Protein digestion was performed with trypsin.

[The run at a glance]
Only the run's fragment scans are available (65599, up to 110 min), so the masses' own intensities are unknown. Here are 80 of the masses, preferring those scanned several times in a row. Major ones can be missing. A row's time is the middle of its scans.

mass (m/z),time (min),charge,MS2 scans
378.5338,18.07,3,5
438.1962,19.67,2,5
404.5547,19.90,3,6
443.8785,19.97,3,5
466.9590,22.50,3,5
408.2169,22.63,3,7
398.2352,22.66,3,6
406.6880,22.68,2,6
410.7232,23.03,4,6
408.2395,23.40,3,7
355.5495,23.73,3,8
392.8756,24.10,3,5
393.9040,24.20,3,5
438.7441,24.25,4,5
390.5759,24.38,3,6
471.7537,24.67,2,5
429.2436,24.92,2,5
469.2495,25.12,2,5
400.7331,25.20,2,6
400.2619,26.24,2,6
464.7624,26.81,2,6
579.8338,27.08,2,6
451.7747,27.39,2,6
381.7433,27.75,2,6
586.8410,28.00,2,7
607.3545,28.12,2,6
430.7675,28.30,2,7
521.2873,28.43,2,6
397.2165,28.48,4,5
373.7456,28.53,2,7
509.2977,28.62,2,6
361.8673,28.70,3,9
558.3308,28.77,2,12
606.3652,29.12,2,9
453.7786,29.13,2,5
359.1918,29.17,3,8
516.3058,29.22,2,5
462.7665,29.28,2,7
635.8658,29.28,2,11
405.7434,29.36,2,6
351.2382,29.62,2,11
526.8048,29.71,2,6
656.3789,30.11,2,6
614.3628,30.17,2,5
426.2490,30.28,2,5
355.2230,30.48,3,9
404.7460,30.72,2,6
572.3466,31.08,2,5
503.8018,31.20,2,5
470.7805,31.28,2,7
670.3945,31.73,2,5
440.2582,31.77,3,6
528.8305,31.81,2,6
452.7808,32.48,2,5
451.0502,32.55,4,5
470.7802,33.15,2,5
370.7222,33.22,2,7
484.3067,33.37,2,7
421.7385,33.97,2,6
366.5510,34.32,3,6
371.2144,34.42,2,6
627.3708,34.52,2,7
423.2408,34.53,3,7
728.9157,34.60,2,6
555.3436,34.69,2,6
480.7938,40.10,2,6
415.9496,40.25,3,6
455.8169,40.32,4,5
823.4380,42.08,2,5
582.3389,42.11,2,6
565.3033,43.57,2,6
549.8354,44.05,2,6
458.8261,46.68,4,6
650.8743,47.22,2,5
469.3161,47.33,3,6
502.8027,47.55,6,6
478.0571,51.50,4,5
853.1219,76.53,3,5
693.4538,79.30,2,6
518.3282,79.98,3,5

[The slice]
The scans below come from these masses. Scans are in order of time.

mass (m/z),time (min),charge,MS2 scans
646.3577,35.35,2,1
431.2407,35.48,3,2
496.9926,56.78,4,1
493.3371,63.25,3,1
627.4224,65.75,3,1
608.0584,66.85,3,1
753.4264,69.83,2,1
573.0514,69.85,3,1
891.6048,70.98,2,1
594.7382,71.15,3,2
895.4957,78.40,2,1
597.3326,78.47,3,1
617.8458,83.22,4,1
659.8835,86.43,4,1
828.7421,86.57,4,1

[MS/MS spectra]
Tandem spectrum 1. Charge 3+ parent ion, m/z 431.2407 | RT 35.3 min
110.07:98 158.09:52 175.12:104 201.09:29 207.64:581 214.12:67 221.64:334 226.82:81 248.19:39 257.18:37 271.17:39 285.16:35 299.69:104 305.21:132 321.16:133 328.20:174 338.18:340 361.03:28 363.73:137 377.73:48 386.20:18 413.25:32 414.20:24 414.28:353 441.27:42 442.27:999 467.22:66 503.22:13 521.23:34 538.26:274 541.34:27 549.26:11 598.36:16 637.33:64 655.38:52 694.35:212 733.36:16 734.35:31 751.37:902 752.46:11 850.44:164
Labelled peaks:
- 175.12: y1
- 338.18: y2
- 467.22: y3
- 538.26: y4
- 637.33: y5
- 694.35: y6
- 751.37: y7
- 850.44: y8
- 442.27: b1
- 221.64: b1²⁺
- 541.34: b2
- 271.17: b2²⁺
- 598.36: b3
- 299.69: b3²⁺
- 655.38: b4
- 328.20: b4²⁺
- 377.73: b5²⁺
- 413.25: b6²⁺
- 158.09: y1-NH3
- 321.16: y2-NH3
- 521.23: y4-NH3
- 733.36: y7-H2O
- 734.35: y7-NH3
- 414.28: a1
- 201.09: int(AE)
- 214.12: int(VGG)
- 285.16: int(GGVA)
- 110.07: immonium H
- 305.21: intact tag
Sequence: (tmtpro)-HVGGVAEYR
Estimated probability: 0.99

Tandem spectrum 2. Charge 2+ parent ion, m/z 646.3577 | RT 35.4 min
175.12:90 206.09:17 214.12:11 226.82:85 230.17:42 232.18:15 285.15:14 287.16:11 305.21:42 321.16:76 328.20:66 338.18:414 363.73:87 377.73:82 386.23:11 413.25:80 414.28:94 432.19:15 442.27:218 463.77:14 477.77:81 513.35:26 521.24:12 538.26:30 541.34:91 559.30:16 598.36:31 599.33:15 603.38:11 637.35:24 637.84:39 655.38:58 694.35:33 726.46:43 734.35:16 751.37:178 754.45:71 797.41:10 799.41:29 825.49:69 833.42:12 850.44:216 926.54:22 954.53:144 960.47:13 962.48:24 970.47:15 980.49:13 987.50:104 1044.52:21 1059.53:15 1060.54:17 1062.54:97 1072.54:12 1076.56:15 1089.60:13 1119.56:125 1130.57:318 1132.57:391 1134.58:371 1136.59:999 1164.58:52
The same neutral mass as scan 1, at another charge and at about the same time. The peaks in common include that scan's b5²⁺, b6²⁺, y1, y2, y4, y6, y7 and y8.
Labelled peaks:
- 175.12: y1
- 338.18: y2
- 538.26: y4
- 694.35: y6
- 751.37: y7
- 850.44: y8
- 442.27: b1
- 541.34: b2
- 598.36: b3
- 655.38: b4
- 328.20: b4²⁺
- 754.45: b5
- 377.73: b5²⁺
- 825.49: b6
- 413.25: b6²⁺
- 954.53: b7
- 477.77: b7²⁺
- 559.30: b8²⁺
- 321.16: y2-NH3
- 521.24: y4-NH3
- 734.35: y7-NH3
- 833.42: y8-NH3
- 414.28: a1
- 513.35: a2
- 726.46: a5
- 926.54: a7
- 637.35: precursor-H2O²⁺
- 637.84: precursor-NH3²⁺
- 214.12: int(VGG)
- 285.15: int(GGVA)
- 305.21: intact tag
Sequence: (tmtpro)-HVGGVAEYR
Estimated probability: 0.99

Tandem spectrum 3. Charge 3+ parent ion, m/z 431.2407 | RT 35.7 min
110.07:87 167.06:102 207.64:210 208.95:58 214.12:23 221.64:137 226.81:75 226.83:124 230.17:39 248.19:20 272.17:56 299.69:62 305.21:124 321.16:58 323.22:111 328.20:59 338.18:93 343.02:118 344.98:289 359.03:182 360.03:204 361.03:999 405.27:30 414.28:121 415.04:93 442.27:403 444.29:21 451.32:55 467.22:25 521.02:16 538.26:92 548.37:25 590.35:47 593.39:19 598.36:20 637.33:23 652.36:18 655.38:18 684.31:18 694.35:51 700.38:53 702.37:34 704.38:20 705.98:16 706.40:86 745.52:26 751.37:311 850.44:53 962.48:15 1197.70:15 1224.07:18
Same precursor as scan 1 and at about the same time. Shared peaks include scan 1's b4²⁺, y2, y3, y4, y5, y6, y7 and y8.
Labelled peaks:
- 338.18: y2
- 467.22: y3
- 538.26: y4
- 637.33: y5
- 694.35: y6
- 751.37: y7
- 850.44: y8
- 442.27: b1
- 221.64: b1²⁺
- 598.36: b3
- 299.69: b3²⁺
- 655.38: b4
- 328.20: b4²⁺
- 321.16: y2-NH3
- 414.28: a1
- 214.12: int(VGG)
- 110.07: immonium H
- 305.21: intact tag
Sequence: (tmtpro)-HVGGVAEYR
Estimated probability: 0.99

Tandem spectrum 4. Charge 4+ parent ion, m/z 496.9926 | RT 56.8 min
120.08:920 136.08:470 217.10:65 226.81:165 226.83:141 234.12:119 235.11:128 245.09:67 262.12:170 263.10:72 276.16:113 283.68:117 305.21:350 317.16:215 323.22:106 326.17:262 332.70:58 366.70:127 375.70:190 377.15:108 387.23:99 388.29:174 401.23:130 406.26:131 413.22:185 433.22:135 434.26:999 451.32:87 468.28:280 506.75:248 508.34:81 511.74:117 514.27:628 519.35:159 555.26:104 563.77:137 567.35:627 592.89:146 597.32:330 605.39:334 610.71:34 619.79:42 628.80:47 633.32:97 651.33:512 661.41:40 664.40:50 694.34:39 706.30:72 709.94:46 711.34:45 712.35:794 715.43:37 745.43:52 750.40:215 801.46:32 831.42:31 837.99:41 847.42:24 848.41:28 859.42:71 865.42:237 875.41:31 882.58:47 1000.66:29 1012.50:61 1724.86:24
Labelled peaks:
- 276.16: y2
- 413.22: y3
- 514.27: y4
- 651.33: y5
- 326.17: y5²⁺
- 750.40: y6
- 375.70: y6²⁺
- 865.42: y7
- 433.22: y7²⁺
- 1012.50: y8
- 506.75: y8²⁺
- 563.77: y9²⁺
- 434.26: b1
- 597.32: b2
- 712.35: b3
- 859.42: b4
- 633.32: y5-H2O
- 317.16: y5-H2O²⁺
- 366.70: y6-H2O²⁺
- 847.42: y7-H2O
- 555.26: y9-NH3²⁺
- 628.80: y10-NH3²⁺
- 694.34: b3-H2O
- 406.26: a1
- 831.42: a4
- 234.12: int(FN-CO)
- 235.11: int(DF-CO)
- 262.12: int(FN)
- 263.10: int(DF)
- 377.15: int(DFN)
- 120.08: immonium F
- 136.08: immonium Y
- 305.21: intact tag
Sequence: (tmtpro)-EYDFNFDVHTHTR
Estimated probability: 0.99

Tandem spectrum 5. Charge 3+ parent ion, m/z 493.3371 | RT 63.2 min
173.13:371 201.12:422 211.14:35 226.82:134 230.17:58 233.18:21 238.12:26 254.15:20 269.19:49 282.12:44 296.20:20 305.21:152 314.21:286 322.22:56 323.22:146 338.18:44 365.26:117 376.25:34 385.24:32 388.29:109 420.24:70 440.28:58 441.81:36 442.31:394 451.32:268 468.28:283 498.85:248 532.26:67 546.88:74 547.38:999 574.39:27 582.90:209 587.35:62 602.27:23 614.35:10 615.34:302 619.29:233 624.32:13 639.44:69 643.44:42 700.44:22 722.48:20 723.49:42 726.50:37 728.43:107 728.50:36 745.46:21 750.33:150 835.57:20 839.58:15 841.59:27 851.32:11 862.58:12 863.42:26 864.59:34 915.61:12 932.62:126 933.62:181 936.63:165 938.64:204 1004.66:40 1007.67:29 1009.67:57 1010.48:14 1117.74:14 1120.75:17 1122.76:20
Labelled peaks:
- 451.32: y1
- 442.31: y2²⁺
- 498.85: y3²⁺
- 547.38: y4²⁺
- 582.90: y5²⁺
- 639.44: y6²⁺
- 201.12: b2
- 314.21: b3
- 385.24: b4
- 574.39: y5-NH3²⁺
- 296.20: b3-H2O
- 1009.67: b7-H2O
- 173.13: a2
- 211.14: int(PL)
- 643.44: int(PLK(tmtpro))
- 305.21: intact tag
Sequence: SLLAPLK(tmtpro)K(tmtpro)
Estimated probability: 0.99

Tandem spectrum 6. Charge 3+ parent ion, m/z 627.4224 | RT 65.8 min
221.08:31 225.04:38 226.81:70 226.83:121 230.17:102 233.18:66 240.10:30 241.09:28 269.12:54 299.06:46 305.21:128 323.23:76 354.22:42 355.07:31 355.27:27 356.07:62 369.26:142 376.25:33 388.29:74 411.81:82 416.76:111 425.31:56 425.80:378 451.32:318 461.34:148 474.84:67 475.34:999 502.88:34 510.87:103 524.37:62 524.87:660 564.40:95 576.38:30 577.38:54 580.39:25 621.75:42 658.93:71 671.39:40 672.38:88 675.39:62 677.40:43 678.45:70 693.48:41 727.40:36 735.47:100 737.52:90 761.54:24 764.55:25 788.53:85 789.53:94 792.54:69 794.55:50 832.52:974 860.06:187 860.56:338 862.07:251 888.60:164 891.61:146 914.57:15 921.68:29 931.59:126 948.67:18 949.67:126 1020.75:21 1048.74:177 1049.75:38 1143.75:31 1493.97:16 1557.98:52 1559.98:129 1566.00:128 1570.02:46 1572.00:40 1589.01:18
Labelled peaks:
- 451.32: y1
- 564.40: y2
- 678.45: y3
- 735.47: y4
- 832.52: y5
- 416.76: y5²⁺
- 931.59: y6
- 1143.75: y8
- 737.52: b1
- 369.26: b1²⁺
- 425.80: b2²⁺
- 949.67: b3
- 475.34: b3²⁺
- 1048.74: b4
- 524.87: b4²⁺
- 658.93: b7²⁺
- 914.57: y6-NH3
- 921.68: a3
- 621.75: precursor-NH3³⁺
- 269.12: int(PGN)
- 305.21: intact tag
Sequence: (tmtpro)-K(tmtpro)LVVPGNLK(tmtpro)
Estimated probability: 0.99

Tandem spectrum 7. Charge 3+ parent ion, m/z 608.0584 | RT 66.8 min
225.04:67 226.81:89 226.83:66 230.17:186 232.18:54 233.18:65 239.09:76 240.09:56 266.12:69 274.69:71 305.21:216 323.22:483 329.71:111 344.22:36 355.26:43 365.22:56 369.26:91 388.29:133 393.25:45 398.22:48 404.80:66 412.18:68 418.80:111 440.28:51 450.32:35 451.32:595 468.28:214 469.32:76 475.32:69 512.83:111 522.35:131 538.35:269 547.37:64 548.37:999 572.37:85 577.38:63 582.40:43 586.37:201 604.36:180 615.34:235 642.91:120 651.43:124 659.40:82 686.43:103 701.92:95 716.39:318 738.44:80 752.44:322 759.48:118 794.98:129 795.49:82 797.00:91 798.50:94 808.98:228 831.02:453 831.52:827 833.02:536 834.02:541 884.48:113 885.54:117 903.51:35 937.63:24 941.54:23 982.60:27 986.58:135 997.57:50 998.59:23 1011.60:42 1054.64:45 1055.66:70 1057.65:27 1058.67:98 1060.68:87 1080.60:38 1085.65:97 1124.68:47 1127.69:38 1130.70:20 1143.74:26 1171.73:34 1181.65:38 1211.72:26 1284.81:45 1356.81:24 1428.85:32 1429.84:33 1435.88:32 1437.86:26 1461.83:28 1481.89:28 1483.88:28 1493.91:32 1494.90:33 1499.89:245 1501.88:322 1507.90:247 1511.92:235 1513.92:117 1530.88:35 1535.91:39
Labelled peaks:
- 451.32: y1
- 538.35: y2
- 651.43: y3
- 798.50: y4
- 986.58: y6
- 1085.65: y7
- 369.26: b1²⁺
- 418.80: b2²⁺
- 937.63: b3
- 469.32: b3²⁺
- 512.83: b4²⁺
- 1171.73: b5
- 586.37: b5²⁺
- 1284.81: b6
- 642.91: b6²⁺
- 686.43: b7²⁺
- 1143.74: a5
- 305.21: intact tag
Sequence: (tmtpro)-K(tmtpro)VTSFLSK(tmtpro)
Estimated probability: 0.99

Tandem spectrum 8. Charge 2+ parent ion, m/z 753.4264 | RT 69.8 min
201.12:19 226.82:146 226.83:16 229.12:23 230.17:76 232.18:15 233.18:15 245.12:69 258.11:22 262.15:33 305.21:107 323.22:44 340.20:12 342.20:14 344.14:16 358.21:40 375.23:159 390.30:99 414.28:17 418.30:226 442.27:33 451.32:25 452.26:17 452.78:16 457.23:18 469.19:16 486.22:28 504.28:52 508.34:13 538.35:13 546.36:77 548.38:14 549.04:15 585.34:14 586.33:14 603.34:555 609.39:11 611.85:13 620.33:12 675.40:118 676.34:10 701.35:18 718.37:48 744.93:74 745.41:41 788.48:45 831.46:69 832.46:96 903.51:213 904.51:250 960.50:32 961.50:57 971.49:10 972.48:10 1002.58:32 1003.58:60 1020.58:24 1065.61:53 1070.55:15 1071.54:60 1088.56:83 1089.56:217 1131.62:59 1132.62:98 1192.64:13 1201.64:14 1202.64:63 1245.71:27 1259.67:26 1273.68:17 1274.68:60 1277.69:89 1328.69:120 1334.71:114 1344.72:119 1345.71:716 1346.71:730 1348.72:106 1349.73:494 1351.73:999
Labelled peaks:
- 262.15: y2
- 375.23: y3
- 504.28: y4
- 603.34: y5
- 718.37: y6
- 831.46: y7
- 960.50: y8
- 1088.56: y9
- 418.30: b1
- 546.36: b2
- 675.40: b3
- 788.48: b4
- 903.51: b5
- 1002.58: b6
- 1131.62: b7
- 245.12: y2-NH3
- 358.21: y3-NH3
- 585.34: y5-H2O
- 701.35: y6-NH3
- 1070.55: y9-H2O
- 1071.54: y9-NH3
- 390.30: a1
- 342.20: int(VEL)
- 344.14: int(DVE)
- 457.23: int(EIDV)
- 486.22: int(QEID)
- 305.21: intact tag
Sequence: (tmtpro)-IQEIDVELSR
Estimated probability: 0.99

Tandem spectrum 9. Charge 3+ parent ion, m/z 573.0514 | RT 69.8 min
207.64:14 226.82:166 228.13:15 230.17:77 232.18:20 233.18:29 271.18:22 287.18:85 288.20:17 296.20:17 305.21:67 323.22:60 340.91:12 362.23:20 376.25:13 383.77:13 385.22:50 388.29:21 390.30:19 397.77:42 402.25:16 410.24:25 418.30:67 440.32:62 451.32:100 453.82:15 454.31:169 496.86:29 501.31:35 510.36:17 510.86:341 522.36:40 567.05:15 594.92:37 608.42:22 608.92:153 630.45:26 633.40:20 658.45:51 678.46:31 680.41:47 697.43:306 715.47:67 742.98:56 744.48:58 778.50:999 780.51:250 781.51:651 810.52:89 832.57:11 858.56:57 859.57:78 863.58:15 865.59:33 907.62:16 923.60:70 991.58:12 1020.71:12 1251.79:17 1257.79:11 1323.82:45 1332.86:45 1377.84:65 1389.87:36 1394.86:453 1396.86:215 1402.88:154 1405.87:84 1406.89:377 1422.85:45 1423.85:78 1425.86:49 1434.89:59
Labelled peaks:
- 288.20: y2
- 402.25: y3
- 501.31: y4
- 697.43: y6
- 810.52: y7
- 923.60: y8
- 678.46: y9²⁺
- 362.23: b1
- 397.77: b2²⁺
- 907.62: b3
- 454.31: b3²⁺
- 510.86: b4²⁺
- 608.92: b6²⁺
- 658.45: b7²⁺
- 715.47: b8²⁺
- 271.18: y2-NH3
- 385.22: y3-NH3
- 680.41: y6-NH3
- 567.05: precursor-H2O³⁺
- 296.20: int(PVV)
- 410.24: int(PVVN)
- 305.21: intact tag
Sequence: (tmtpro)-GK(tmtpro)IIPVVNLR
Estimated probability: 0.99

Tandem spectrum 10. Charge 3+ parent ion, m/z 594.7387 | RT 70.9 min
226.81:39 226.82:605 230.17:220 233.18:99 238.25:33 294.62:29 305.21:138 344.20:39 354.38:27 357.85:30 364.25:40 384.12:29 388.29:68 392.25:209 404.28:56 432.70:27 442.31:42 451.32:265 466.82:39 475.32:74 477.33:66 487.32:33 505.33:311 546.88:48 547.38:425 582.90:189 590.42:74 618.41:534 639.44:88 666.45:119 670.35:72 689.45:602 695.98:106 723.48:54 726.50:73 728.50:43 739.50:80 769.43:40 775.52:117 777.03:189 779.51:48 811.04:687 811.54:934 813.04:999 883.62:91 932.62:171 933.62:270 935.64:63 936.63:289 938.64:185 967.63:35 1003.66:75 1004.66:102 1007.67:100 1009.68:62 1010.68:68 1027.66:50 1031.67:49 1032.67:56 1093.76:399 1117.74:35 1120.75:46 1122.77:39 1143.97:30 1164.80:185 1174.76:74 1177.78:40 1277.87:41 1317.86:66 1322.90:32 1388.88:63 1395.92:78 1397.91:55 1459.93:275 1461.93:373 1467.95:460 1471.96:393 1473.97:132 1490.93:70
Relative to scan 5, the neutral mass is about 304.20 Da heavier. The peaks in common include scan 5's y1, y2²⁺, y4²⁺, y5²⁺ and y6²⁺. Moved by the same mass: scan 5's b2 to 505.33, b3 to 618.41, b4 to 689.45.
Labelled peaks:
- 451.32: y1
- 883.62: y2
- 442.31: y2²⁺
- 1093.76: y4
- 547.38: y4²⁺
- 1164.80: y5
- 582.90: y5²⁺
- 1277.87: y6
- 639.44: y6²⁺
- 695.98: y7²⁺
- 392.25: b1
- 505.33: b2
- 618.41: b3
- 689.45: b4
- 666.45: b7²⁺
- 487.32: b2-H2O
- 364.25: a1
- 477.33: a2
- 590.42: a3
- 305.21: intact tag
Sequence: (tmtpro)-SLLAPLK(tmtpro)K(tmtpro)
Estimated probability: 0.99

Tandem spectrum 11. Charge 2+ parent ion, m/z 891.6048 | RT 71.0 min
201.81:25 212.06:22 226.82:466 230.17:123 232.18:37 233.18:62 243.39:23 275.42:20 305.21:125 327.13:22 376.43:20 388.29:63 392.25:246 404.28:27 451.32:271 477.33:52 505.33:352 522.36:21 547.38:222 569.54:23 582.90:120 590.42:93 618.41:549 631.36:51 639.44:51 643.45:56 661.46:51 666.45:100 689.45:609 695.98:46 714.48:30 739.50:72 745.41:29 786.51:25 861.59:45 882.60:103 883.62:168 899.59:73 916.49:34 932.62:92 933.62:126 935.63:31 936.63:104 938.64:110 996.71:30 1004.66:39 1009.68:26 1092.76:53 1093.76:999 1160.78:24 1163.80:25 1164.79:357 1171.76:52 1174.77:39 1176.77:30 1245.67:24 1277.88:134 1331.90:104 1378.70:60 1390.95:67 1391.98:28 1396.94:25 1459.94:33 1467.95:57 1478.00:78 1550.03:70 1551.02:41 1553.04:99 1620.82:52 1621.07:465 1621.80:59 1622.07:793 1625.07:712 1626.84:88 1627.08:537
The same neutral mass as scan 10, in a different charge state and at about the same time. The peaks in common include scan 10's y2, y4, y4²⁺, y5, y5²⁺, y6, y6²⁺ and y7²⁺.
Labelled peaks:
- 451.32: y1
- 883.62: y2
- 996.71: y3
- 1093.76: y4
- 547.38: y4²⁺
- 1164.79: y5
- 582.90: y5²⁺
- 1277.88: y6
- 639.44: y6²⁺
- 1390.95: y7
- 695.98: y7²⁺
- 392.25: b1
- 505.33: b2
- 618.41: b3
- 689.45: b4
- 786.51: b5
- 899.59: b6
- 1331.90: b7
- 666.45: b7²⁺
- 477.33: a2
- 590.42: a3
- 661.46: a4
- 882.60: precursor-H2O²⁺
- 643.45: int(PLK(tmtpro))
- 714.48: int(APLK(tmtpro))
- 305.21: intact tag
Sequence: (tmtpro)-SLLAPLK(tmtpro)K(tmtpro)
Estimated probability: 0.99

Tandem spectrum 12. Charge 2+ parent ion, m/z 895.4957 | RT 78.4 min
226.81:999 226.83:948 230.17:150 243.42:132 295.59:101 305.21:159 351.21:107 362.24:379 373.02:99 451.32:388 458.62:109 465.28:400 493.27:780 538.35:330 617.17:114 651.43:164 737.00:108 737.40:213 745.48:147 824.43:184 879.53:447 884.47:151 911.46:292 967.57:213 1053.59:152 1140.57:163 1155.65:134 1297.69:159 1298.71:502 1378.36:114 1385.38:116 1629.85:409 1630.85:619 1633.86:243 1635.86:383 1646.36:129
Labelled peaks:
- 451.32: y1
- 538.35: y2
- 651.43: y3
- 879.53: y5
- 1053.59: y7
- 362.24: b1
- 493.27: b2
- 737.40: b4
- 824.43: b5
- 911.46: b6
- 465.28: a2
- 305.21: intact tag
Sequence: (tmtpro)-GMPFSSPMLSK(tmtpro)
Estimated probability: 0.99

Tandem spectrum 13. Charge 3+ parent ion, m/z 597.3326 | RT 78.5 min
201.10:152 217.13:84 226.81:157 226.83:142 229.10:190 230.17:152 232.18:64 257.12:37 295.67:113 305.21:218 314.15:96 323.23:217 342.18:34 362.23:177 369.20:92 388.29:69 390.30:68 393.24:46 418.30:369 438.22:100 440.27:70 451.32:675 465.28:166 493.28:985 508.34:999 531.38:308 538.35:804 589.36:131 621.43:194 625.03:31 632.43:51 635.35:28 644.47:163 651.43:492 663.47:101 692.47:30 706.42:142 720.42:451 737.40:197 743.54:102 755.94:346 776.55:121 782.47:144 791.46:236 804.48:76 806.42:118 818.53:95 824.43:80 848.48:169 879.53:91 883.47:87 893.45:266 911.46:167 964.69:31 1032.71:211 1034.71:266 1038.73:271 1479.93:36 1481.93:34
Same neutral mass as scan 12, at another charge and at about the same time. The peaks in common include that scan's b2, b4, b5, b6, y1, y2, y3 and y5.
Labelled peaks:
- 451.32: y1
- 538.35: y2
- 651.43: y3
- 782.47: y4
- 879.53: y5
- 440.27: y5²⁺
- 362.23: b1
- 493.28: b2
- 737.40: b4
- 824.43: b5
- 911.46: b6
- 806.42: b5-H2O
- 893.45: b6-H2O
- 465.28: a2
- 883.47: a6
- 342.18: int(PML)
- 305.21: intact tag
Sequence: (tmtpro)-GMPFSSPMLSK(tmtpro)
Estimated probability: 0.99

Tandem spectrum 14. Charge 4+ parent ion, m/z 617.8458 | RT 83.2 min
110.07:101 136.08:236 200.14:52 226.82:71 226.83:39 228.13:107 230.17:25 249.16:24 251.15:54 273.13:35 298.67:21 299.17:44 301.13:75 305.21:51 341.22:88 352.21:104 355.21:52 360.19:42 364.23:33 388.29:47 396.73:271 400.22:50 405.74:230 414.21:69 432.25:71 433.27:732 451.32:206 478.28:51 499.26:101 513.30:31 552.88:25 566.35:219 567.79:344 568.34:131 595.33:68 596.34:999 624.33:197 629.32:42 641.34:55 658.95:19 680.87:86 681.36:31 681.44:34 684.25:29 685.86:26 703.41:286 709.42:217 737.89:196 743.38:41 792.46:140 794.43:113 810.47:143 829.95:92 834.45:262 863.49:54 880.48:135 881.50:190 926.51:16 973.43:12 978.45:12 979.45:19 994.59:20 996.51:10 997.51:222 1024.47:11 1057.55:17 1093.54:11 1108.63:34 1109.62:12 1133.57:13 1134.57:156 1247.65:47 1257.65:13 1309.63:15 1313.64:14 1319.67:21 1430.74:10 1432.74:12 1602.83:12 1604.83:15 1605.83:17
Labelled peaks:
- 451.32: y1
- 566.35: y2
- 703.41: y3
- 352.21: y3²⁺
- 834.45: y4
- 997.51: y5
- 499.26: y5²⁺
- 1134.57: y6
- 567.79: y6²⁺
- 1247.65: y7
- 624.33: y7²⁺
- 680.87: y8²⁺
- 737.89: y9²⁺
- 794.43: y10²⁺
- 829.95: y11²⁺
- 880.48: y12²⁺
- 433.27: b1
- 596.34: b2
- 709.42: b3
- 810.47: b4
- 881.50: b5
- 994.59: b6
- 1108.63: b7
- 792.46: b4-H2O
- 863.49: b5-H2O
- 568.34: a2
- 200.14: int(LN-CO)
- 228.13: int(LN)
- 251.15: int(IH)
- 273.13: int(HY-CO)
- 299.17: int(ALN)
- 301.13: int(HY)
- 341.22: int(LNI)
- 364.23: int(IIH)
- 400.22: int(TALN)
- 414.21: int(IHY)
- 478.28: int(NIIH)
- 110.07: immonium H
- 136.08: immonium Y
- 305.21: intact tag
Sequence: (tmtpro)-QYITALNIIHYMHDK(tmtpro)
Estimated probability: 0.99

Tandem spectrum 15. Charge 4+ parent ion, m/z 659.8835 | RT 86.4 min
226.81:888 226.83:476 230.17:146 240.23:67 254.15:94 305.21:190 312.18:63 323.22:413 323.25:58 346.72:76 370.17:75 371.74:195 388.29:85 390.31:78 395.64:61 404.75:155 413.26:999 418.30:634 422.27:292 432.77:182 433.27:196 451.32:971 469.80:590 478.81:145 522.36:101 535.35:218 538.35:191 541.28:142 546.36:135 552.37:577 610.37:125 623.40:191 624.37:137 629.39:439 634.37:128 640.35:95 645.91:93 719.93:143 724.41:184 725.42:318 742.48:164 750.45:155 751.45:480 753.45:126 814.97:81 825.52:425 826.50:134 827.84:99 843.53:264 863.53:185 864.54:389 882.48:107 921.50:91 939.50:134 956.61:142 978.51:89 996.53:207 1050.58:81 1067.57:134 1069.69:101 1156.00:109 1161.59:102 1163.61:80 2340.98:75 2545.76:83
Labelled peaks:
- 451.32: y1
- 552.37: y2
- 623.40: y3
- 882.48: y6
- 939.50: y7
- 996.53: y8
- 1067.57: y9
- 418.30: b1
- 629.39: b3
- 742.48: b4
- 843.53: b5
- 956.61: b6
- 1069.69: b7
- 346.72: y4-H2O²⁺
- 921.50: y7-H2O
- 978.51: y8-H2O
- 825.52: b5-H2O
- 826.50: b5-NH3
- 390.31: a1
- 305.21: intact tag
Sequence: (tmtpro)-LPNITILATGGTIAGGGDSATK(tmtpro)
Estimated probability: 0.99

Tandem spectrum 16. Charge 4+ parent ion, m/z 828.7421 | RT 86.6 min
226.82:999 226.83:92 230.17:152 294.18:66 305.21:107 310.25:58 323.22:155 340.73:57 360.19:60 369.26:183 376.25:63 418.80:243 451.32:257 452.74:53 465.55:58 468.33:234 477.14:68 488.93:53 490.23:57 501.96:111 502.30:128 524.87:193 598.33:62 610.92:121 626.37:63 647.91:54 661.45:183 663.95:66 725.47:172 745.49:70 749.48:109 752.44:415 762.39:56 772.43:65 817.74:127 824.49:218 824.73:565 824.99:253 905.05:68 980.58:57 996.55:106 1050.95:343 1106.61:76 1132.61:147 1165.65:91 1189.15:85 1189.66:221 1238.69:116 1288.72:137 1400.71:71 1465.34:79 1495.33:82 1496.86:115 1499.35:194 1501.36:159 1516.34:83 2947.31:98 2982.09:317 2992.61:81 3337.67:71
Labelled peaks:
- 626.37: y5
- 752.44: y10²⁺
- 501.96: y10³⁺
- 1132.61: y17²⁺
- 1189.15: y18²⁺
- 1238.69: y19²⁺
- 369.26: b1²⁺
- 418.80: b2²⁺
- 468.33: b3²⁺
- 524.87: b4²⁺
- 610.92: b6²⁺
- 725.47: b8²⁺
- 905.05: b11²⁺
- 980.58: b18³⁺
- 824.49: precursor-NH3⁴⁺
- 305.21: intact tag
- 502.30: y10³⁺ 13C
- 824.73: precursor-NH3⁴⁺ 13C
- 824.99: precursor-NH3⁴⁺ 13C2
- 1189.66: y18²⁺ 13C
Sequence: (tmtpro)-K(tmtpro)VVITATQMLDSMIK(tmtpro)NPRPTR
Estimated probability: 0.90

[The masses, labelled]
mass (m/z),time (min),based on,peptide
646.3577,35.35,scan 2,(tmtpro)-HVGGVAEYR
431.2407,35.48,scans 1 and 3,(tmtpro)-HVGGVAEYR
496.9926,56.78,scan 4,(tmtpro)-EYDFNFDVHTHTR
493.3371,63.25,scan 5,SLLAPLK(tmtpro)K(tmtpro)
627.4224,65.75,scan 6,(tmtpro)-K(tmtpro)LVVPGNLK(tmtpro)
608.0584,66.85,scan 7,(tmtpro)-K(tmtpro)VTSFLSK(tmtpro)
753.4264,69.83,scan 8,(tmtpro)-IQEIDVELSR
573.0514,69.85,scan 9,(tmtpro)-GK(tmtpro)IIPVVNLR
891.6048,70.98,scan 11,(tmtpro)-SLLAPLK(tmtpro)K(tmtpro)
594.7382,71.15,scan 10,(tmtpro)-SLLAPLK(tmtpro)K(tmtpro)
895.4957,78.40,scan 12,(tmtpro)-GMPFSSPMLSK(tmtpro)
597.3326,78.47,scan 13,(tmtpro)-GMPFSSPMLSK(tmtpro)
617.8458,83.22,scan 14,(tmtpro)-QYITALNIIHYMHDK(tmtpro)
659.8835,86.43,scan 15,(tmtpro)-LPNITILATGGTIAGGGDSATK(tmtpro)
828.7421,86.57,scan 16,(tmtpro)-K(tmtpro)VVITATQMLDSMIK(tmtpro)NPRPTR